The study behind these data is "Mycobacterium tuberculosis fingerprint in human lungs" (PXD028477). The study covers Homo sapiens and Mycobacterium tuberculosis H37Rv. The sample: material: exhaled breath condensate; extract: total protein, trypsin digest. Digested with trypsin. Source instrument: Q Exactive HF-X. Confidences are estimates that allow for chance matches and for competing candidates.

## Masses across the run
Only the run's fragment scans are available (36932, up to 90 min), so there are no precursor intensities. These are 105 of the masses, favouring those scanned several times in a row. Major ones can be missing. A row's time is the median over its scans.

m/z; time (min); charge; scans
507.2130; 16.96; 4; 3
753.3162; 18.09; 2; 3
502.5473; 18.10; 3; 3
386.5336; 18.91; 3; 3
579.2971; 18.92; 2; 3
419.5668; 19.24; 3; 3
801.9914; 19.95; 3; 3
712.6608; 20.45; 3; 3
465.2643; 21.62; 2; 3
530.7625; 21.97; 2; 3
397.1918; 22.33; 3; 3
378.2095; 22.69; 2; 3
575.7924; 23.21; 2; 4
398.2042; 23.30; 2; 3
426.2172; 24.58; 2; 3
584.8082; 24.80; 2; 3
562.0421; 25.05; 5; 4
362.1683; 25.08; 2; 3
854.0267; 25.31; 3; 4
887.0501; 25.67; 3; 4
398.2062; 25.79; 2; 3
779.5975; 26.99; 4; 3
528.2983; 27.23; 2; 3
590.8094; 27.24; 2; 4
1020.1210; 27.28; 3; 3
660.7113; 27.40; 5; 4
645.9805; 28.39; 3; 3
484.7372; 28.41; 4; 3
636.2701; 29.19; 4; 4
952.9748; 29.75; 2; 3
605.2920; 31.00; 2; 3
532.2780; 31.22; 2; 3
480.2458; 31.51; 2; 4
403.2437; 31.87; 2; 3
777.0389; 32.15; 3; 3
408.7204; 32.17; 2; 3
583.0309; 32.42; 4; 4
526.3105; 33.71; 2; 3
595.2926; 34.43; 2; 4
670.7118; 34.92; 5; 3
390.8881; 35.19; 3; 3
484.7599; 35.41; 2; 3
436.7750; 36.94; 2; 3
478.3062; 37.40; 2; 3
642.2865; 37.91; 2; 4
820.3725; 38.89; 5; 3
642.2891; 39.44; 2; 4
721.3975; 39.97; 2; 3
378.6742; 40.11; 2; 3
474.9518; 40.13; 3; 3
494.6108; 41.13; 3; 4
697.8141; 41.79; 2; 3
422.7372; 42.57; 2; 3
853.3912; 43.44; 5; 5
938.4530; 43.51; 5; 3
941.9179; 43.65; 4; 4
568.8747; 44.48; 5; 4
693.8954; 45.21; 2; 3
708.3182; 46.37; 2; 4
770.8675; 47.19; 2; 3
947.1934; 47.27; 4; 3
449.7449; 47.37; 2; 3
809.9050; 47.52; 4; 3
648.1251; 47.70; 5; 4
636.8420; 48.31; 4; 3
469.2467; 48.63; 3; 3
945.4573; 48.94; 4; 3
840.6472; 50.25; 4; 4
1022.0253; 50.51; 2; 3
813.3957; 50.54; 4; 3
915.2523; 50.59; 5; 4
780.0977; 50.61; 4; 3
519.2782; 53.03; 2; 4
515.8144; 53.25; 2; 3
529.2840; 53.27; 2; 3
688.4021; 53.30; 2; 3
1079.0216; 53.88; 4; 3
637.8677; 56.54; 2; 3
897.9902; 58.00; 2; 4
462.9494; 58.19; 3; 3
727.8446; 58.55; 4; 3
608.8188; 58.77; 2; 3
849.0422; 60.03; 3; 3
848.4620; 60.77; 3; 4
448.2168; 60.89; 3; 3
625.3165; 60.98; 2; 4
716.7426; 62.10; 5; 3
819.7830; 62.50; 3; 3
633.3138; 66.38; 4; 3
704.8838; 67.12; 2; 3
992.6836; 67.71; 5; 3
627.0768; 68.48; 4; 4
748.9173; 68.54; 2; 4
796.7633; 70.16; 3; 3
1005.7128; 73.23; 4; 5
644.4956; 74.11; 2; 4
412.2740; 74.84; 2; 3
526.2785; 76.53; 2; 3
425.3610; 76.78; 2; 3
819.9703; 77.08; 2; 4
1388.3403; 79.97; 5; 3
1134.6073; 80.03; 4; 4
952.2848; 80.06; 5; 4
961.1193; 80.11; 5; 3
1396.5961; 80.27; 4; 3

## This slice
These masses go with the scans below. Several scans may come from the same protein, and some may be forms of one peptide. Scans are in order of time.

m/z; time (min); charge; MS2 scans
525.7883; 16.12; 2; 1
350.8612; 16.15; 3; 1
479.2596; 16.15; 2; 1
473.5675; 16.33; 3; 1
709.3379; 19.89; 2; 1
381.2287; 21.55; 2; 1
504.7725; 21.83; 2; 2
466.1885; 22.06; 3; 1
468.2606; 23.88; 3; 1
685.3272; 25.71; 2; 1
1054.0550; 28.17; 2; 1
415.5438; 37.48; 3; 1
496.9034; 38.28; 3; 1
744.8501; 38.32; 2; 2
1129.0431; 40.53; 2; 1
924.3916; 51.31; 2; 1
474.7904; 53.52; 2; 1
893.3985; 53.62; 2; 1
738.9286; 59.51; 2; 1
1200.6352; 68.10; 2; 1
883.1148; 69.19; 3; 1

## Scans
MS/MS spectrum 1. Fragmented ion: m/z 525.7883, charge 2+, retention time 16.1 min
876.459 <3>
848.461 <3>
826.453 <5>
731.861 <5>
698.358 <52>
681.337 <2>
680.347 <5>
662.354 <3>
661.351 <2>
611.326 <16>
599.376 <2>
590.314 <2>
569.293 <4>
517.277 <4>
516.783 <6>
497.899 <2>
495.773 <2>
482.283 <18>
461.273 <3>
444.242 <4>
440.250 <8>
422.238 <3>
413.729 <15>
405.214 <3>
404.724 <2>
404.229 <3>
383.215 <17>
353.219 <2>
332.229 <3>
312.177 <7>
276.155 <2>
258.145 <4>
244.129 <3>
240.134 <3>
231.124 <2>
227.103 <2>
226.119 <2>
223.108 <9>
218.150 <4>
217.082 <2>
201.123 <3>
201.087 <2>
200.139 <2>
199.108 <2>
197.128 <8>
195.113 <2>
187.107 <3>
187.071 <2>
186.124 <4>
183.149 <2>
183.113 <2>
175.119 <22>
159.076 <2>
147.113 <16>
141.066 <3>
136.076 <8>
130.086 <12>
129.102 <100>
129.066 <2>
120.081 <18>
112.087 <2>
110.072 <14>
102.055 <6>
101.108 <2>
Identified fragments:
ion	m/z
y1	175.119
y2	312.177
y3	383.215
y5	611.326
y6	698.358
b2	240.134
b3	353.219
b4	440.250
b8	876.459
y6-H2O	680.347
y6-NH3	681.337
b2-NH3	223.108
b4-H2O	422.238
a1	101.108
a8	848.461
prec-H2O++	516.783
prec-NH3++	517.277
imm. H	110.072
imm. R-NH3	112.087
Possible peptides:
  KE(-h2o)LSDIAHR: moderate, 80%
  KELS(-h2o)DIAHR: very low, 5%
  something else: very low, 15%
From: Fructose-bisphosphate aldolase A (ALDOA, P04075)

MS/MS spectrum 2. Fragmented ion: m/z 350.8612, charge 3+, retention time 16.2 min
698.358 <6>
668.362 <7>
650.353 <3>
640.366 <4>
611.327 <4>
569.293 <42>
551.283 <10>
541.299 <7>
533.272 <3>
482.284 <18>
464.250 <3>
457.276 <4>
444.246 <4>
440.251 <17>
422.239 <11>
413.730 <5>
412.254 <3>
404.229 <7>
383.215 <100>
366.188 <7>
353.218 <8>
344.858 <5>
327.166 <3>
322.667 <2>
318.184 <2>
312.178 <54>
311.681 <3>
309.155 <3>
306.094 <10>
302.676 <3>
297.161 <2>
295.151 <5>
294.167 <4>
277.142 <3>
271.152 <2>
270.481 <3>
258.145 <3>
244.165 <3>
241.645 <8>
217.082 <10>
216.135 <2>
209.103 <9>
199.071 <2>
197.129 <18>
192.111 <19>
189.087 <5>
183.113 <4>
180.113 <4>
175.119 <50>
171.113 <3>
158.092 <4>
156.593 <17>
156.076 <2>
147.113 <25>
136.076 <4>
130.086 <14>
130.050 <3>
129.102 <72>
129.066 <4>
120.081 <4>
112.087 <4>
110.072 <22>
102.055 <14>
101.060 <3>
Identified fragments:
ion	m/z
y1	175.119
y2	312.178
y2++	156.593
y3	383.215
y3++	192.111
y5	611.327
y6	698.358
y7+++	271.152
b3	353.218
b4	440.251
b6	668.362
y1-NH3	158.092
y2-H2O	294.167
y2-NH3	295.151
y3-NH3	366.188
y5-H2O++	297.161
b4-H2O	422.239
b6-H2O	650.353
a4	412.254
a6	640.366
prec-H2O+++	344.858
internal AH	209.103
imm. H	110.072
imm. R-NH3	112.087
Possible peptides:
  KE(-h2o)LSDIAHR: low, 55%
  KELS(-h2o)DIAHR: very low, 20%
  something else: very low, 25%
From: Fructose-bisphosphate aldolase A (ALDOA, P04075), if the peptide is right

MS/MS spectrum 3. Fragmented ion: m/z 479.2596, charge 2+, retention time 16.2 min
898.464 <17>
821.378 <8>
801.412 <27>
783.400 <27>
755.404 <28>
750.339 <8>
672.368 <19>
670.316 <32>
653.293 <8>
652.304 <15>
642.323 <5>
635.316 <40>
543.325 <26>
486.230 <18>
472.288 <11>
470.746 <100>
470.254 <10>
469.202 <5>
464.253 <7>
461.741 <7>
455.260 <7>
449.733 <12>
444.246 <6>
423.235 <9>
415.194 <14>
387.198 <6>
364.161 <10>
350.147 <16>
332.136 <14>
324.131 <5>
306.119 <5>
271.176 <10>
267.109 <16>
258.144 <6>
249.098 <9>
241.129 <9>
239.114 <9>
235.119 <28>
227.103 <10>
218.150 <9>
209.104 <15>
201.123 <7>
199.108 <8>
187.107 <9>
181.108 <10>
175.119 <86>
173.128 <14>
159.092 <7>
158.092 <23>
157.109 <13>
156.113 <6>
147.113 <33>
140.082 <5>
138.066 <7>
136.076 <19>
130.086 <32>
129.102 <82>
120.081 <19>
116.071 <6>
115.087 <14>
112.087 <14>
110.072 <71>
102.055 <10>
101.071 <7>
Identified fragments:
ion	m/z
y1	175.119
y4	472.288
y5	543.325
y6	672.368
y7	801.412
b3	415.194
b4	486.230
b6	670.316
b7	783.400
y1-H2O	157.109
y1-NH3	158.092
y2-NH3	271.176
y4-NH3	455.260
b4-NH3	469.202
b6-H2O	652.304
b6-NH3	653.293
a3	387.198
a6	642.323
a7	755.404
prec-H2O++	470.254
prec-NH3++	470.746
imm. E	102.055
imm. R-NH3	112.087
Possible peptides:
  REEAPSLR: very high, 99%
From: Fibrinogen beta chain (FGB, P02675)

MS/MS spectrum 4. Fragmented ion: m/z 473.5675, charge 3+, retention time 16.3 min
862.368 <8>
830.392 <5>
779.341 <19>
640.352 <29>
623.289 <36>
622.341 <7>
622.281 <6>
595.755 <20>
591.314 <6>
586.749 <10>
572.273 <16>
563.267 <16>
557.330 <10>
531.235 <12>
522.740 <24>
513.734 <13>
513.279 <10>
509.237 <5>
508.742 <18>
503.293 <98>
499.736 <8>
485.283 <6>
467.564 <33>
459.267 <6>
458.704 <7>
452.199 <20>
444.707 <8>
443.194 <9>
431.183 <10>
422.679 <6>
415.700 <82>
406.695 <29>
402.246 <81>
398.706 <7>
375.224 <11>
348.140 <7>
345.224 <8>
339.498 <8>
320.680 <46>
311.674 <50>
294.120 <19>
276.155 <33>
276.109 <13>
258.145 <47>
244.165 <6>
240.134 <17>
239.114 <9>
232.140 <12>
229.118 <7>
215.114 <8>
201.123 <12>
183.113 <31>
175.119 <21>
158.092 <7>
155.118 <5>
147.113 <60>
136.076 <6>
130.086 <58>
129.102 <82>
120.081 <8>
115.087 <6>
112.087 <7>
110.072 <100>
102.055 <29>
Identified fragments: none
Possible peptides: unassigned

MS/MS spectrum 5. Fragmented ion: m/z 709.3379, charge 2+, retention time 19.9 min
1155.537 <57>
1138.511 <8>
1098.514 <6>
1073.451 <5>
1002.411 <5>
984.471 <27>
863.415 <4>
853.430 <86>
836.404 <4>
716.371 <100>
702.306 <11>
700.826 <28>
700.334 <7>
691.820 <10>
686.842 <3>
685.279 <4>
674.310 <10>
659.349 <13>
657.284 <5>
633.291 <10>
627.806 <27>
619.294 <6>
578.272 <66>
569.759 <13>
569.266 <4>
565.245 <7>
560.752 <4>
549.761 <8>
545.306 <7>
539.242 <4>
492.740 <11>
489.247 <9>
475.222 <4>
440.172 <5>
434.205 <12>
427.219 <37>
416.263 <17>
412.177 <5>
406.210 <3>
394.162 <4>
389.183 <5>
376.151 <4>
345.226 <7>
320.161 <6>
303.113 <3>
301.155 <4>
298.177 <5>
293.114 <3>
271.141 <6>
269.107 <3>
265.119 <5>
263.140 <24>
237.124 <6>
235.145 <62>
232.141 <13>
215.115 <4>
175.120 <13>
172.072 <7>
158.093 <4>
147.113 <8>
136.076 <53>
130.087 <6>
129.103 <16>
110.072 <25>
Identified fragments:
ion	m/z
y1	175.120
y2	232.141
y3	345.226
y4	416.263
y5	545.306
y6	659.349
y7	716.371
y8	853.430
y8++	427.219
y9	984.471
y9++	492.740
y10	1098.514
y10++	549.761
y11	1155.537
y11++	578.272
y12++	627.806
b2	263.140
b3	320.161
b4	434.205
b5	565.245
b6	702.306
b9	1002.411
b10	1073.451
y1-NH3	158.093
y2-NH3	215.115
y8-NH3	836.404
y11-NH3	1138.511
y11-H2O++	569.266
y11-NH3++	569.759
y12-NH3++	619.294
b6-NH3	685.279
a2	235.145
a4	406.210
a6	674.310
prec-H2O++	700.334
prec-NH3++	700.826
internal GN	172.072
internal MH	269.107
internal VGN	271.141
internal GNM	303.113
internal GNMH	440.172
imm. H	110.072
imm. Y	136.076
Possible peptides:
  YVGNMHGNEALGR: very high, 99%
From: Carboxypeptidase N catalytic chain (CPN1, P15169)

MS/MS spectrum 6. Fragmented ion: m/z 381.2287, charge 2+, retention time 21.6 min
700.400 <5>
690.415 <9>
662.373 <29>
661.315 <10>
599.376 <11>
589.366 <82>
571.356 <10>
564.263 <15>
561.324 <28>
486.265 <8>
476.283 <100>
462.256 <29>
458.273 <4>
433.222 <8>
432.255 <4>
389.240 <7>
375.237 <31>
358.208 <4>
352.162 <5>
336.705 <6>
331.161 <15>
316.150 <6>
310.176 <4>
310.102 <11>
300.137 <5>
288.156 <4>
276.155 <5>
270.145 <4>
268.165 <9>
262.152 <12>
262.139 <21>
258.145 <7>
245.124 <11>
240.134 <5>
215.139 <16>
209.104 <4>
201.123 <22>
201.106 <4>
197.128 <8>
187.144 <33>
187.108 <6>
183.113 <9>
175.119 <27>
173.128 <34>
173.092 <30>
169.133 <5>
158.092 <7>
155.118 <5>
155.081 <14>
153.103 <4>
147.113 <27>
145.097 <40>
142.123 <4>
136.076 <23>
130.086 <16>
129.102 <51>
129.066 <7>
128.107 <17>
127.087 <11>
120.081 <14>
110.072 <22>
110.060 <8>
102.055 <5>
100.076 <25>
Identified fragments:
ion	m/z
y1	175.119
y2	262.152
y3	375.237
y4	476.283
y5	589.366
y6	690.415
b2	173.092
y1-NH3	158.092
y2-NH3	245.124
y3-NH3	358.208
y4-H2O	458.273
y5-H2O	571.356
y6-H2O++	336.705
b2-H2O	155.081
b3-H2O	268.165
a2	145.097
Possible peptides:
  ATLTISR: very high, 99%
From: Immunoglobulin lambda variable 3-21 (IGLV3-21, P80748) (or a close relative)

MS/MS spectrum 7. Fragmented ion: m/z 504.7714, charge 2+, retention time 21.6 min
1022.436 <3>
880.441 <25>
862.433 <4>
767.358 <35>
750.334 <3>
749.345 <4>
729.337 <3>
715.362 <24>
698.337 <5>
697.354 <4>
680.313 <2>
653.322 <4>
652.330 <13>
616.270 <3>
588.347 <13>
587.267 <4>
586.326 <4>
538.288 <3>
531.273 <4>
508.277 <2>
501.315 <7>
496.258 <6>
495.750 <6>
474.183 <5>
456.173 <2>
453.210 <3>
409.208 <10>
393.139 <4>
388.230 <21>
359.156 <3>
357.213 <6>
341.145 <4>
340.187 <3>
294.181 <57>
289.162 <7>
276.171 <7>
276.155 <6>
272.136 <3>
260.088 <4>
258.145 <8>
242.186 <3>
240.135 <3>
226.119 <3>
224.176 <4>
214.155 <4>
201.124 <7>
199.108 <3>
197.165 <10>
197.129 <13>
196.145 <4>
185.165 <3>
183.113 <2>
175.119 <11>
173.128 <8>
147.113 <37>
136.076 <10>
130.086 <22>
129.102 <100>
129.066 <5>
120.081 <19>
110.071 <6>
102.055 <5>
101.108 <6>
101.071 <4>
Identified fragments:
ion	m/z
y1	147.113
y2	276.155
y4	538.288
y5	653.322
y6	767.358
y7	880.441
b2	242.186
b7	862.433
y1-H2O	129.102
y1-NH3	130.086
y2-H2O	258.145
y3-H2O	357.213
y6-H2O	749.345
y6-NH3	750.334
b2-H2O	224.176
a1	101.108
prec-NH3++	496.258
internal NDY	393.139
imm. E	102.055
imm. Y	136.076
Possible peptides:
  KINDYVEK: high, 90%

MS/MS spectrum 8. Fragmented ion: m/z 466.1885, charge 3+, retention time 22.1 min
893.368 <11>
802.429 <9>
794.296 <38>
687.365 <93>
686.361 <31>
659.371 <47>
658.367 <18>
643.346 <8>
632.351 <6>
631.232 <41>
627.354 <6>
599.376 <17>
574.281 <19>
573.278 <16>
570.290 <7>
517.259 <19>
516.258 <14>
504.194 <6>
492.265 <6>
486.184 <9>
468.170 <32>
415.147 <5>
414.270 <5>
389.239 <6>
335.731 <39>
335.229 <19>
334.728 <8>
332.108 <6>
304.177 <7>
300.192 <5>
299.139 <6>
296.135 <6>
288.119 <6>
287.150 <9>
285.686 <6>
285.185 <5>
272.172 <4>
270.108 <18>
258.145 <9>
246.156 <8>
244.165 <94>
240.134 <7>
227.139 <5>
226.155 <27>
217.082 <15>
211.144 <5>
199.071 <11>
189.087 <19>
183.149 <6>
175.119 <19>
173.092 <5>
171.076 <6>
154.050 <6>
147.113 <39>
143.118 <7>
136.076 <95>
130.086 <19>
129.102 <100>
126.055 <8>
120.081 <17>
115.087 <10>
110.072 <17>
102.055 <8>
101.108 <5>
Identified fragments:
ion	m/z
y1	175.119
y2	246.156
y3	468.170
y4	631.232
y5	794.296
y6	893.368
b2	217.082
b3	332.108
b5	504.194
b2-H2O	199.071
b4-H2O	415.147
b5-H2O	486.184
a2	189.087
internal DTA-H2O	270.108
internal DTA	288.119
imm. E	102.055
imm. Y	136.076
Possible peptides:
  SEDTAVYYC(cys)AR: high, 90%
From: Immunoglobulin heavy variable 1-69D (IGHV1-69D, A0A0B4J2H0) (or a close relative)

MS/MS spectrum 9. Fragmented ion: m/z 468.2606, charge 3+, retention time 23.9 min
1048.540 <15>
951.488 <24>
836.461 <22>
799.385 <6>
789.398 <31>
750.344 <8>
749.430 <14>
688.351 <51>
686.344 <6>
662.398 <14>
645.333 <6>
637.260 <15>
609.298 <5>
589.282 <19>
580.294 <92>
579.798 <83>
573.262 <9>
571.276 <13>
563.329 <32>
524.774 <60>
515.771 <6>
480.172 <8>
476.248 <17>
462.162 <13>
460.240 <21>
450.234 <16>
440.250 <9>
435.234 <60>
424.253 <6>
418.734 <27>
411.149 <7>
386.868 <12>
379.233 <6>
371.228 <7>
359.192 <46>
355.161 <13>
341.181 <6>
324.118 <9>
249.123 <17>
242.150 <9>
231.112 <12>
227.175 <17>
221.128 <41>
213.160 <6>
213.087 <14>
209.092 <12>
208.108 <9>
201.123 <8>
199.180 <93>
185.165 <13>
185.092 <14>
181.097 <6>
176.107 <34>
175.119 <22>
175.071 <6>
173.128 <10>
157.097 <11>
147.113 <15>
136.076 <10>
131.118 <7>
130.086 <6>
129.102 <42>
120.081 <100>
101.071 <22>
Identified fragments:
ion	m/z
y1	175.119
y3	435.234
y4	563.329
y5	662.398
y6	749.430
y7	836.461
y7++	418.734
y8	951.488
y8++	476.248
y9	1048.540
y9++	524.774
b2	227.175
y9-H2O++	515.771
y10-H2O++	579.798
y10-NH3++	580.294
a2	199.180
internal SS	175.071
internal PD-CO	185.092
internal PD	213.087
internal IQ	242.150
imm. Q	101.071
imm. Y	136.076
Possible peptides:
  LIQPDSSVKPYR: very high, 99%
From: Fibrinogen beta chain (FGB, P02675)

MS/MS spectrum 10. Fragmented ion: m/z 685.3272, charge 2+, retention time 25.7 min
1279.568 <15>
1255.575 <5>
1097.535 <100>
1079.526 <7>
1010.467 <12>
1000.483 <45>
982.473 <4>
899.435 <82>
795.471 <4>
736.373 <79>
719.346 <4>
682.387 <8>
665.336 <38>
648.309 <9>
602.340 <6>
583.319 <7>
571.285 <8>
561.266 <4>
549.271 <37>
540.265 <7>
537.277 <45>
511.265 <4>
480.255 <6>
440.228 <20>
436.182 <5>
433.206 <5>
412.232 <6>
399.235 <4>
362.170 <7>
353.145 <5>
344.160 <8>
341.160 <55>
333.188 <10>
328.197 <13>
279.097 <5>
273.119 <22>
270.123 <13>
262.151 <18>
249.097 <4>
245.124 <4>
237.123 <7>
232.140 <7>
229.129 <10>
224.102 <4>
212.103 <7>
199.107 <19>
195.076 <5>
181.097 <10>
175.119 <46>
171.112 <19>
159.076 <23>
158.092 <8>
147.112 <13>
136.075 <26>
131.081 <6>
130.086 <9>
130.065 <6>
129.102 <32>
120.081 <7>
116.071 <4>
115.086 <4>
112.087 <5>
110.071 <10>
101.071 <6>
Identified fragments:
ion	m/z
y1	175.119
y2	232.140
y3	333.188
y4	480.255
y5	537.277
y6	665.336
y7	736.373
y8	899.435
y9	1000.483
y10	1097.535
y10++	549.271
b2	159.076
b3	273.119
y1-NH3	158.092
y6-NH3	648.309
y7-NH3	719.346
y9-H2O	982.473
y10-H2O	1079.526
y10-H2O++	540.265
b4-NH3	353.145
a2	131.081
a3	245.124
internal PT-CO	171.112
internal PT-H2O	181.097
internal PT	199.107
internal NP	212.103
internal PTY-H2O	344.160
internal PTY	362.170
internal PTYA	433.206
internal PTYAQ	561.266
imm. Q	101.071
imm. R-NH3	112.087
imm. F	120.081
imm. Y	136.075
Possible peptides:
  TGNPTYAQGFTGR: very high, 99%
From: Immunoglobulin heavy variable 7-4-1 (IGHV7-4-1, A0A0J9YVY3) (or a close relative)

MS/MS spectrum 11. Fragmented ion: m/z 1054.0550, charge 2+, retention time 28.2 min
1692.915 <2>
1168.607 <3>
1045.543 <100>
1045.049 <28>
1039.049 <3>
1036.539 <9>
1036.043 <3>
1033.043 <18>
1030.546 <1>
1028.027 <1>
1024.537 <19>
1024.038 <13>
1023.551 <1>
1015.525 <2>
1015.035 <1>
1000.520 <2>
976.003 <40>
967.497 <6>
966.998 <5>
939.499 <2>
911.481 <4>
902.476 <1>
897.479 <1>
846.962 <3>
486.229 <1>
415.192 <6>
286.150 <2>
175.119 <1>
Relative to scan 3, the neutral mass is about 1149.59 Da heavier. The peaks in common include scan 3's b3, b4 and y1. Moved by the same mass: that scan's y5 to 1692.915 (y17 here).
Identified fragments:
ion	m/z
y1	175.119
y10	1000.520
y12	1168.607
y17	1692.915
y17++	846.962
y18++	911.481
y19++	976.003
b2	286.150
b3	415.192
b4	486.229
b8	939.499
b19++	966.998
y18-H2O++	902.476
y19-NH3++	967.497
prec-H2O++	1045.049
prec-NH3++	1045.543
Possible peptides:
  REEAPSLRPAPPPISGGGYR: high, 90%
From: Fibrinogen beta chain (FGB, P02675)

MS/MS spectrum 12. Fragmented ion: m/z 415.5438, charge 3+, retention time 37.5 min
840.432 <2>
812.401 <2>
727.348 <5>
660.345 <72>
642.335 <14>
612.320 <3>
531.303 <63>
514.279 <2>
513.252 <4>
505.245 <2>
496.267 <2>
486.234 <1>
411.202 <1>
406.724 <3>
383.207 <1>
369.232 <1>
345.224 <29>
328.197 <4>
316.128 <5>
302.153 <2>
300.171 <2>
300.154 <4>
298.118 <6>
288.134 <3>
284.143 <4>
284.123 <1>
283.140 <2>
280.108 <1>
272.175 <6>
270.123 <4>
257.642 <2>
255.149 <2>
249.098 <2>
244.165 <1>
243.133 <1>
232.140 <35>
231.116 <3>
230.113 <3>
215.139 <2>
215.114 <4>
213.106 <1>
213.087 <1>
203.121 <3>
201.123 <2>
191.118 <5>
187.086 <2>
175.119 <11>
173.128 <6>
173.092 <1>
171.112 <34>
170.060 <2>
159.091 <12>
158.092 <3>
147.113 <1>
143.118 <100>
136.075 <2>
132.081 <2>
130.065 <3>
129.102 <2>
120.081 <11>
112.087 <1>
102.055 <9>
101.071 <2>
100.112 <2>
Identified fragments:
ion	m/z
y1	175.119
y4	513.252
y5	612.320
y6	727.348
y7	840.432
y1-NH3	158.092
y8-NH3++	505.245
a2	191.118
imm. R-NH3	112.087
imm. F	120.081
imm. W	159.091
Possible peptides:
  AFWLDVSHNR: high, 90%
From: Insulin-like growth factor-binding protein complex acid labile subunit (IGFALS, P35858)

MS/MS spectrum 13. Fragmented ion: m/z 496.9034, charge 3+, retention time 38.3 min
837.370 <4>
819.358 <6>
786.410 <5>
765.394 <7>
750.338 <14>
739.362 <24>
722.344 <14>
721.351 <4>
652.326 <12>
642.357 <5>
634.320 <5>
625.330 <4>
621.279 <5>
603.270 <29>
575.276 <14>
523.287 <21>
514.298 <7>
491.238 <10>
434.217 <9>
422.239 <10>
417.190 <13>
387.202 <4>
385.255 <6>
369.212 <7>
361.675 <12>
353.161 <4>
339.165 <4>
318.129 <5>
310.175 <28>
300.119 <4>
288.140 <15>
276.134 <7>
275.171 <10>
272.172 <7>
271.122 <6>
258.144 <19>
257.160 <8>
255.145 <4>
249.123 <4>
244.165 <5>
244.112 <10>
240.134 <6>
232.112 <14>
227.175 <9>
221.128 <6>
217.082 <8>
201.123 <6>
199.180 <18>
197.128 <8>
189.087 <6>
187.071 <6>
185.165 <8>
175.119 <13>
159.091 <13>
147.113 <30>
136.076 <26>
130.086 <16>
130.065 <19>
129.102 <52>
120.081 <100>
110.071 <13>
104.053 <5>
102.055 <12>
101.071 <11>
Identified fragments:
ion	m/z
y1	147.113
y2	275.171
y3	422.239
y4	523.287
y5	652.326
y6	739.362
b3	417.190
b4	603.270
b5	750.338
b6	837.370
y1-H2O	129.102
y1-NH3	130.086
y2-H2O	257.160
y2-NH3	258.144
y5-H2O	634.320
y6-H2O	721.351
y6-NH3++	361.675
b2-NH3	271.122
b6-H2O	819.358
a4	575.276
a5	722.344
internal SE-CO	189.087
internal SE	217.082
internal TF-CO	221.128
internal TF	249.123
internal FQ	276.134
internal SET-H2O	300.119
internal SET	318.129
imm. Q	101.071
imm. E	102.055
imm. M	104.053
imm. F	120.081
imm. W	159.091
Possible peptides:
  MREWFSETFQK: very high, 99%
From: Apolipoprotein C-I (APOC1, P02654)

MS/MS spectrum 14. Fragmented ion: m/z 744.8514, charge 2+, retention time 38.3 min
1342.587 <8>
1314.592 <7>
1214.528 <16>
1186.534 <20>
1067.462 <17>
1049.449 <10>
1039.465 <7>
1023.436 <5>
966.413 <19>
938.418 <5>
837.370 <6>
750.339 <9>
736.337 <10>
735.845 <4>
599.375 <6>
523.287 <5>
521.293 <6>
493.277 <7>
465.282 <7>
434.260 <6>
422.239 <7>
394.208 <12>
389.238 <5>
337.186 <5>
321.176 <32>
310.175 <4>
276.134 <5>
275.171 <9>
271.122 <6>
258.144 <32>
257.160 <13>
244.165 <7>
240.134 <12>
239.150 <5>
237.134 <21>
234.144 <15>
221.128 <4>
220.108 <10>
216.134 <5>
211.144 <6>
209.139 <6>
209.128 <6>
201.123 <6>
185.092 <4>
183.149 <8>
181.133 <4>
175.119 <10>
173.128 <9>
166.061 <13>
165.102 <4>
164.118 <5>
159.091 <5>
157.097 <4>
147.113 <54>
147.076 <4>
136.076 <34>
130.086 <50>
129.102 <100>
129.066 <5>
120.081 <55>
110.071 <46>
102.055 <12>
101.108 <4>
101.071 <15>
Same neutral mass as scan 13, at another charge and at about the same time. Shared peaks include scan 13's b5, b6, y1, y2, y3 and y4.
Identified fragments:
ion	m/z
y1	147.113
y2	275.171
y3	422.239
y4	523.287
b5	750.339
b6	837.370
b7	966.413
b8	1067.462
b9	1214.528
b10	1342.587
y1-H2O	129.102
y1-NH3	130.086
y2-H2O	257.160
y2-NH3	258.144
b2-NH3	271.122
b8-H2O	1049.449
a7	938.418
a8	1039.465
a9	1186.534
a10	1314.592
prec-H2O++	735.845
prec-NH3++	736.337
imm. Q	101.071
imm. K	101.108
imm. E	102.055
imm. F	120.081
imm. W	159.091
Possible peptides:
  MREWFSETFQK: very high, 99%
From: Apolipoprotein C-I (APOC1, P02654)

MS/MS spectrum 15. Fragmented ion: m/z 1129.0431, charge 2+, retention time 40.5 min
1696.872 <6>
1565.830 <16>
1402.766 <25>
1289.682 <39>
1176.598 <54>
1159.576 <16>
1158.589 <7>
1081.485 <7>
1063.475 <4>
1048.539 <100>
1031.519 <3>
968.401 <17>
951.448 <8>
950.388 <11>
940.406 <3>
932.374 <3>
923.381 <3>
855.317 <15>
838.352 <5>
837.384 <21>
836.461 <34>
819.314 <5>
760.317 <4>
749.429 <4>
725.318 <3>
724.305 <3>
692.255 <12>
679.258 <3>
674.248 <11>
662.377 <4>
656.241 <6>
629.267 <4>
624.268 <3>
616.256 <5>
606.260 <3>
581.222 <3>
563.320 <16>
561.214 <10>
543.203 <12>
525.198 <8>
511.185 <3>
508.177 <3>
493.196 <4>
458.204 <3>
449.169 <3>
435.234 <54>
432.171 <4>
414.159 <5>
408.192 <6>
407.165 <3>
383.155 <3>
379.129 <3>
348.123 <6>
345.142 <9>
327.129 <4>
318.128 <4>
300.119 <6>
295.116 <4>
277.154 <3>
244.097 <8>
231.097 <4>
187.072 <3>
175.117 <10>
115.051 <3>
Compared with scan 9, this peptide measures about 854.31 Da heavier. Recurring here: that scan's y1, y3, y6, y7 and y9. Moved by the same mass: that scan's b2 to 1081.485 (b10 here).
Identified fragments:
ion	m/z
y1	175.117
y3	435.234
y6	749.429
y7	836.461
y9	1048.539
y10	1176.598
y11	1289.682
y12	1402.766
y13	1565.830
y14	1696.872
b2	115.051
b4	345.142
b5	432.171
b6	561.214
b7	692.255
b8	855.317
b9	968.401
b10	1081.485
y9-NH3	1031.519
y10-H2O	1158.589
y10-NH3	1159.576
b4-H2O	327.129
b5-H2O	414.159
b6-H2O	543.203
b7-H2O	674.248
b9-H2O	950.388
b10-H2O	1063.475
b18-H2O++	951.448
a9	940.406
internal GE	187.072
internal ET	231.097
internal YL	277.154
internal PDS	300.119
internal ETS	318.128
internal SEM	348.123
internal MYL	408.192
internal TSEM	449.169
internal SEMY	511.185
Possible peptides:
  GGETSEMYLIQPDSSVKPYR: very high, 99%
From: Fibrinogen beta chain (FGB, P02675)

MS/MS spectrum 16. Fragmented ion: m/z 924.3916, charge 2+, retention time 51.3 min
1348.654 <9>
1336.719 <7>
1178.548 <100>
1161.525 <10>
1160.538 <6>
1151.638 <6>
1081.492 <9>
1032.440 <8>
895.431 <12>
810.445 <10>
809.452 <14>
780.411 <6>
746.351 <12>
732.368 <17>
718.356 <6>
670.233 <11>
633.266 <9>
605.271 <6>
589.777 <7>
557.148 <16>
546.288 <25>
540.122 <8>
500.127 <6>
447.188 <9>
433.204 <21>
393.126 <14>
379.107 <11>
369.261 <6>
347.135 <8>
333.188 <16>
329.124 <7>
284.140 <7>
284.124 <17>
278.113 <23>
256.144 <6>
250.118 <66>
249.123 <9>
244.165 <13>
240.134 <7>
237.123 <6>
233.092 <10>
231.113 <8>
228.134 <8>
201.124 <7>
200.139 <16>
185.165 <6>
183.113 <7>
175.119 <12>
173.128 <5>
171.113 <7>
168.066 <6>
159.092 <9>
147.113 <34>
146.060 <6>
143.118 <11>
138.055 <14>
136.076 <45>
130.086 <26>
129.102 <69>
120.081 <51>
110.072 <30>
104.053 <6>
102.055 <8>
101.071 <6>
Identified fragments:
ion	m/z
y1	147.113
y4	433.204
y5	546.288
y6	732.368
y7	895.431
y9	1081.492
y10	1178.548
y10++	589.777
y12	1348.654
b2	278.113
b3	500.127
b4	557.148
b5	670.233
y1-H2O	129.102
y1-NH3	130.086
y10-H2O	1160.538
y10-NH3	1161.525
b4-NH3	540.122
a2	250.118
internal GL-CO	143.118
internal GL	171.113
internal PGE	284.124
internal C(cys)GL	393.126
internal PGEY	447.188
internal PGEYW	633.266
internal PGEYWL	746.351
imm. E	102.055
imm. Y	136.076
imm. W	159.092
Possible peptides:
  NYC(cys)GLPGEYWLGNDK: high, 90%
From: Fibrinogen beta chain (FGB, P02675)

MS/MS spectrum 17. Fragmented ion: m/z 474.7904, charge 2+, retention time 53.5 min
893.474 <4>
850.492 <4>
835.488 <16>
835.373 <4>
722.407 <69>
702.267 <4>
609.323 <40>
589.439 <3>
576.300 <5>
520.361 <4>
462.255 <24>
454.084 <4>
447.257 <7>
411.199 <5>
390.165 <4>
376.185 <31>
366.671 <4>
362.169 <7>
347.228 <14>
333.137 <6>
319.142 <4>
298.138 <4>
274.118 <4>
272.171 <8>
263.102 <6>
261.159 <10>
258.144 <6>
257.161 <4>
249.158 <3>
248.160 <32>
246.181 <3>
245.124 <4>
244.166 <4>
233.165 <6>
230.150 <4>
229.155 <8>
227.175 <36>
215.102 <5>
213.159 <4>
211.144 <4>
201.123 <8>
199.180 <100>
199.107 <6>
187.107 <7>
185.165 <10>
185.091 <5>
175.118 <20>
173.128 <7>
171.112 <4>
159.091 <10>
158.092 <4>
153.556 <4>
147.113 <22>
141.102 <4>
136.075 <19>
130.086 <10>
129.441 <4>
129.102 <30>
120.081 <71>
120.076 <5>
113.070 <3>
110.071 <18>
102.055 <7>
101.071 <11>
Identified fragments: none
Possible peptides: unidentified

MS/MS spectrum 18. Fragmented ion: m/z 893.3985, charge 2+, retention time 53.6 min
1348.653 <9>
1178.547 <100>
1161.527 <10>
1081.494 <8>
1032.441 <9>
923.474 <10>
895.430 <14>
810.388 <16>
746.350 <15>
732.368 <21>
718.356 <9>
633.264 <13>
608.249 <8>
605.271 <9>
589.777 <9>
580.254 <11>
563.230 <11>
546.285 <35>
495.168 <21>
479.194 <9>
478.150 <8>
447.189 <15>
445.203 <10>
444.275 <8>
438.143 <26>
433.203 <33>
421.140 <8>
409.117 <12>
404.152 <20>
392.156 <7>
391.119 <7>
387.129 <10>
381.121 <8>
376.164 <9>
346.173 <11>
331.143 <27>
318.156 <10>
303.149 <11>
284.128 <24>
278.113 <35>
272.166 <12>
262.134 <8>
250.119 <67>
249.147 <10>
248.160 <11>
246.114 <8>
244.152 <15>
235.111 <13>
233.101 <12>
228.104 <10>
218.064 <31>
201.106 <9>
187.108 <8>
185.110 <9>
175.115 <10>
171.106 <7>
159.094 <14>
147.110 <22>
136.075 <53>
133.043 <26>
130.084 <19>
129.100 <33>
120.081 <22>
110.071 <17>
Relative to scan 16, this peptide measures about 61.99 Da lighter. The peaks in common include that scan's y4, y5, y6, y7, y9, y10, y10++ and y12. Moved by the same mass: scan 16's b3 to 438.143, b4 to 495.168, b5 to 608.249.
Identified fragments:
ion	m/z
y4	433.203
y5	546.285
y6	732.368
y7	895.430
y9	1081.494
y10	1178.547
y10++	589.777
y12	1348.653
b2	278.113
b3	438.143
b4	495.168
b5	608.249
y1-NH3	130.084
y10-NH3	1161.527
a2	250.119
a5	580.254
internal C(cam)GL	331.143
internal YC(cam)G	381.121
internal PGEY	447.189
internal EYW	479.194
internal PGEYW	633.264
internal PGEYWL	746.350
imm. C(cam)	133.043
imm. Y	136.075
imm. W	159.094
Possible peptides:
  NYC(cam)GLPGEYWLGNDK: very high, 99%
From: Fibrinogen beta chain (FGB, P02675)

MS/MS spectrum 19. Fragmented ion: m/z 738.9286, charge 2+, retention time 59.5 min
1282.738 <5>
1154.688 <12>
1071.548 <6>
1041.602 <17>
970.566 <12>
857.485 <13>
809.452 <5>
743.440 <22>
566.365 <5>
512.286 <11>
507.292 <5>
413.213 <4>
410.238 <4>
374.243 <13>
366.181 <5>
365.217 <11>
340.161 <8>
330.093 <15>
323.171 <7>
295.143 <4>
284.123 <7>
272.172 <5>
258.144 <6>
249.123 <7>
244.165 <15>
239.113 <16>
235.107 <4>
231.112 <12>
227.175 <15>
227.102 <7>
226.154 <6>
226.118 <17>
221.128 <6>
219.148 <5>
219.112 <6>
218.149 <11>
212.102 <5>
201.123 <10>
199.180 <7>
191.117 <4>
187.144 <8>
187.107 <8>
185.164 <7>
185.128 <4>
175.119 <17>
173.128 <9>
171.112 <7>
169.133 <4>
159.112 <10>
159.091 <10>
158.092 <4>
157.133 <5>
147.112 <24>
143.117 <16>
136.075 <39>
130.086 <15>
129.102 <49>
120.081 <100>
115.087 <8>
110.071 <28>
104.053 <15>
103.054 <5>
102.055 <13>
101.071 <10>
Identified fragments:
ion	m/z
y1	175.119
y7	743.440
y8	857.485
y9	970.566
y10	1041.602
y11	1154.688
y12	1282.738
b3	323.171
b5	507.292
y1-NH3	158.092
imm. Q	101.071
Possible peptides:
  PPQLALNPSALLSR: high, 90%
From: Fetuin-B (FETUB, Q9UGM5)

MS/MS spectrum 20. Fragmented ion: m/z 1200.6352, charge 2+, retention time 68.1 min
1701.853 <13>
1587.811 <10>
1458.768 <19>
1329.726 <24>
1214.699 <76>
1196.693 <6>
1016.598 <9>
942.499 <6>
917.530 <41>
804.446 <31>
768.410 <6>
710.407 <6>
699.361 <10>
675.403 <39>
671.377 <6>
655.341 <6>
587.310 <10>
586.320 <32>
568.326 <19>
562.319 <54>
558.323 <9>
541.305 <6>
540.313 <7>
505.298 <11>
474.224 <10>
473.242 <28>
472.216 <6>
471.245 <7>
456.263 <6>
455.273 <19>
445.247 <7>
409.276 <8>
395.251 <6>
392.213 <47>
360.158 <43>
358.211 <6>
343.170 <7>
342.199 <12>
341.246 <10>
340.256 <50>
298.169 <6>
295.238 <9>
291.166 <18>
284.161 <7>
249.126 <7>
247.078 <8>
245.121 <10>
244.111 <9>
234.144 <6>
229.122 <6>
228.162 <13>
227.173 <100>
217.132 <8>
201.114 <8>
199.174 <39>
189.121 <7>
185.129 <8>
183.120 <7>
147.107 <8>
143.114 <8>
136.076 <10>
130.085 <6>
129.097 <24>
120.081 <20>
Identified fragments:
ion	m/z
y2	234.144
y3	291.166
y4	392.213
y5	505.298
y6	562.319
y7	675.403
y8	804.446
y9	917.530
y10	1016.598
y12	1214.699
y13	1329.726
y14	1458.768
y15	1587.811
y16	1701.853
b2	227.173
b3	340.256
b8	942.499
y1-NH3	130.085
y12-H2O	1196.693
internal LMD	360.158
internal LLMD	473.242
Possible peptides:
  ILLMDLNEEDPTVLELGITGSK: very high, 99%
From: Serum paraoxonase/arylesterase 1 (PON1, P27169)

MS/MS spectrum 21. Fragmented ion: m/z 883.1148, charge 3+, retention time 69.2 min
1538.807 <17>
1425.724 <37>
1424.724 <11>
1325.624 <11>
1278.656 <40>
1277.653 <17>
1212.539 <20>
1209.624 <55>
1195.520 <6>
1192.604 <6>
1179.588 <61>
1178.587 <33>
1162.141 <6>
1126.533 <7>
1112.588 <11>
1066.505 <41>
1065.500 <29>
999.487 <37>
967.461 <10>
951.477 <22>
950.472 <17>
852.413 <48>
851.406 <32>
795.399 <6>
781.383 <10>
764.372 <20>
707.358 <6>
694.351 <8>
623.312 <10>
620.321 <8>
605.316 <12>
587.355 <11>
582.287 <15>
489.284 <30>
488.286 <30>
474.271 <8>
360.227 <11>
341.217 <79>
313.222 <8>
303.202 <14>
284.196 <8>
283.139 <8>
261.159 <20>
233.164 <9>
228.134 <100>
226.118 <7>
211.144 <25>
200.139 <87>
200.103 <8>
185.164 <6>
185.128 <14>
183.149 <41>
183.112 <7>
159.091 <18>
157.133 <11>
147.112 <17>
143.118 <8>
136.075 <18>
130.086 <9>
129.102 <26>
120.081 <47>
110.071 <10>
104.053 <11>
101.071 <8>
Identified fragments:
ion	m/z
y1	147.112
y5	623.312
y6	694.351
y7	795.399
y8	852.413
y9	999.487
y11	1209.624
y11++	605.316
b2	200.103
b8	781.383
b9	967.461
b12	1212.539
b13	1325.624
y1-H2O	129.102
y1-NH3	130.086
y11-NH3	1192.604
b12-NH3	1195.520
a1	101.071
internal APG	226.118
internal PGQ	283.139
internal GII	284.196
internal PGQGLE	582.287
imm. M	104.053
imm. F	120.081
imm. Y	136.075
imm. W	159.091
Possible peptides:
  QAPGQGLEWMGGIIPIFGTANYAQK: very high, 99%
From: Immunoglobulin heavy variable 1-69D (IGHV1-69D, A0A0B4J2H0) (or a close relative)
Further peaks fit a co-eluting peptide: NILFVIDVSGSMWGVK/2 at m/z 882.97, with b2 228.134, y3 303.202, b3 341.217, b4 488.286, y4 489.284, b5 587.355, y5 620.321, y6 707.358, y7 764.372, y8 851.406, y9 950.472, y10 1065.500, y11 1178.587, y12 1277.653, y13 1424.724

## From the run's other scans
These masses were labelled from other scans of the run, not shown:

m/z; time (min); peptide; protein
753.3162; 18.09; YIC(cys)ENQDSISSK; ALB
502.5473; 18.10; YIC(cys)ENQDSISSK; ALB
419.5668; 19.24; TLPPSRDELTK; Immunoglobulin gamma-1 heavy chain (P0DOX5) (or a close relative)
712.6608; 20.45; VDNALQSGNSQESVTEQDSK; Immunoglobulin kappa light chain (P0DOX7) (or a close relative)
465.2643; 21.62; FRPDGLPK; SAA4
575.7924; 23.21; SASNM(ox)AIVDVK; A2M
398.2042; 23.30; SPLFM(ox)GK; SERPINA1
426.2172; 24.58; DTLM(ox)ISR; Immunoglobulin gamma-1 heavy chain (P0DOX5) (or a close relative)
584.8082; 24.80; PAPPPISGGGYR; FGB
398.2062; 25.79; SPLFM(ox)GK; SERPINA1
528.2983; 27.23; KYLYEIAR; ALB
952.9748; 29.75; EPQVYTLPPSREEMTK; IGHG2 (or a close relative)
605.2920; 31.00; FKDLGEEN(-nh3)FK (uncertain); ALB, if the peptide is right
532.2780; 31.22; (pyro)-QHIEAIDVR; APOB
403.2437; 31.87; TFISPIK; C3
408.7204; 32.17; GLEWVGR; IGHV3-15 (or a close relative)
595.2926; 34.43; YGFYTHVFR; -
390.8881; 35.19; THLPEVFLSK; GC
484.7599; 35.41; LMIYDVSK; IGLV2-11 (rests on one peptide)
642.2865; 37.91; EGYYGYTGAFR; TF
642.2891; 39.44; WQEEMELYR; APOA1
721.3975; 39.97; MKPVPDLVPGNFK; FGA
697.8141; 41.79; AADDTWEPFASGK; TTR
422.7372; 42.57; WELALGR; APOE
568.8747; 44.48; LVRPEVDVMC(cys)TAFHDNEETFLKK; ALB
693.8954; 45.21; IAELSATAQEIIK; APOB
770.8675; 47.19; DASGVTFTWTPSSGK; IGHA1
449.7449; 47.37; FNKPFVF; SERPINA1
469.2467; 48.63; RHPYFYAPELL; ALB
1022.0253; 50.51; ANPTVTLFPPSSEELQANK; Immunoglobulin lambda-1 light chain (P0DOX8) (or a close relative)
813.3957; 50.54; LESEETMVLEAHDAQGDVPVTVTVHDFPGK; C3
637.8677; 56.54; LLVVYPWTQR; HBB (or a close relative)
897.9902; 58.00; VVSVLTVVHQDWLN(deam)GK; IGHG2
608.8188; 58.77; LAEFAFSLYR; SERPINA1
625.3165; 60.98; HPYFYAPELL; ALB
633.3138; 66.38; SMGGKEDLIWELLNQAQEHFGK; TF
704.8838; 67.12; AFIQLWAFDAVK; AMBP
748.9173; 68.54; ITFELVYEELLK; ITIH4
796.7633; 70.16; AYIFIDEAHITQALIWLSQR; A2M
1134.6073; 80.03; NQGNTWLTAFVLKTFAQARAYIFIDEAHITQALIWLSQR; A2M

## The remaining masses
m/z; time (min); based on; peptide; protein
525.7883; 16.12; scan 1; KE(-h2o)LSDIAHR (site uncertain); ALDOA
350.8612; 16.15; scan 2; KE(-h2o)LSDIAHR (uncertain); ALDOA, if the peptide is right
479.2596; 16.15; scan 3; REEAPSLR; FGB
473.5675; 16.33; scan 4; unlabelled; -
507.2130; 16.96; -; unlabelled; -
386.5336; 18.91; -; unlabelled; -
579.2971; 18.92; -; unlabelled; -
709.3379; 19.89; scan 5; YVGNMHGNEALGR; CPN1
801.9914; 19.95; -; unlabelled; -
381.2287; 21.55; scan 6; ATLTISR; IGLV3-21 (or a close relative)
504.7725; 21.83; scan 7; KINDYVEK; -
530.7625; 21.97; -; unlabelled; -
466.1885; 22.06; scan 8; SEDTAVYYC(cys)AR; IGHV1-69D (or a close relative)
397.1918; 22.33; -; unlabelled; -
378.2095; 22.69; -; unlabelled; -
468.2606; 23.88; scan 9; LIQPDSSVKPYR; FGB
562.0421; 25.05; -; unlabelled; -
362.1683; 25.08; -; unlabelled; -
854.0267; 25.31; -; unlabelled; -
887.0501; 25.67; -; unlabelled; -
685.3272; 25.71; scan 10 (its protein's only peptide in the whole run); TGNPTYAQGFTGR; IGHV7-4-1 (or a close relative) (rests on one peptide)
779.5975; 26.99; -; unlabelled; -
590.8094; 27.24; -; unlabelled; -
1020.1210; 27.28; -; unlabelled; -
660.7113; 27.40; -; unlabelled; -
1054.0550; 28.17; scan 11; REEAPSLRPAPPPISGGGYR; FGB
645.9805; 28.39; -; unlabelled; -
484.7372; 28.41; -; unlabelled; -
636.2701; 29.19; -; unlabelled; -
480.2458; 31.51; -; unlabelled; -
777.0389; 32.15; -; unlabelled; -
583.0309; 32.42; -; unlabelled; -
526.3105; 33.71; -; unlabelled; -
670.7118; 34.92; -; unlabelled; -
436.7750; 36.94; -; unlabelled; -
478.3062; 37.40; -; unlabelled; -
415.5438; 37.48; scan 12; AFWLDVSHNR; IGFALS
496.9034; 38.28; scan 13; MREWFSETFQK; APOC1
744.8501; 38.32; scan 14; MREWFSETFQK; APOC1
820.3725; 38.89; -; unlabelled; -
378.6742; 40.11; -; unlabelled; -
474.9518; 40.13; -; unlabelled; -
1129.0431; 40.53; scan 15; GGETSEMYLIQPDSSVKPYR; FGB
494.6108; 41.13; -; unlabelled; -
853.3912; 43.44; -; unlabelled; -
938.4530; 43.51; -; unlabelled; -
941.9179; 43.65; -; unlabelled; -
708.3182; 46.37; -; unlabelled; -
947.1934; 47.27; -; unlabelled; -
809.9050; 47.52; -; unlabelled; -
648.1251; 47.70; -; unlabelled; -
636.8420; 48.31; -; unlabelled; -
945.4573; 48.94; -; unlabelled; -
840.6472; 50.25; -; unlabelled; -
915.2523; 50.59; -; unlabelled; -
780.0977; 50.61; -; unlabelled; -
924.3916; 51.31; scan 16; NYC(cys)GLPGEYWLGNDK; FGB
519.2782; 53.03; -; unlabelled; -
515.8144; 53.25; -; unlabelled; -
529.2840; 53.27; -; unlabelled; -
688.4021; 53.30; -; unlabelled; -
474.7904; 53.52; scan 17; unlabelled; -
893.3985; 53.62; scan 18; NYC(cam)GLPGEYWLGNDK; FGB
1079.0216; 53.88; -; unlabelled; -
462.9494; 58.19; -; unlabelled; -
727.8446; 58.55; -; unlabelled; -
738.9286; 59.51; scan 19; PPQLALNPSALLSR; FETUB
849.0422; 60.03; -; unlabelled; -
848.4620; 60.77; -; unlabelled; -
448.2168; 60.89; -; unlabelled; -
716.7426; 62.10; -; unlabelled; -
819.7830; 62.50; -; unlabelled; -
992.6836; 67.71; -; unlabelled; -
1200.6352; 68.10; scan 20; ILLMDLNEEDPTVLELGITGSK; PON1
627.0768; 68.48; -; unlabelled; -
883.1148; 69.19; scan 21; QAPGQGLEWMGGIIPIFGTANYAQK; IGHV1-69D (or a close relative)
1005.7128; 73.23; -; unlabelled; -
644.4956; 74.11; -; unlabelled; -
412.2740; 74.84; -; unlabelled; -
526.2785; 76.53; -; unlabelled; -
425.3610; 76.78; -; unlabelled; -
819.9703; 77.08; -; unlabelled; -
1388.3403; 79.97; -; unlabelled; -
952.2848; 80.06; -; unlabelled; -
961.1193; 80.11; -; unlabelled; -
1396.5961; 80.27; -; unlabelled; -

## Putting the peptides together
- Scans 3, 9, 11, 15, 16 and 18: 5 peptides of Fibrinogen beta chain (FGB, P02675). These scans cover residues 53-72, 248-267 and 314-328 of its 491 residues.
- Scans 8 and 21: 2 peptides of Immunoglobulin heavy variable 1-69D (IGHV1-69D, A0A0B4J2H0). These scans cover residues 58-82 and 107-117 of its 117 residues. Each could also come from a close relative.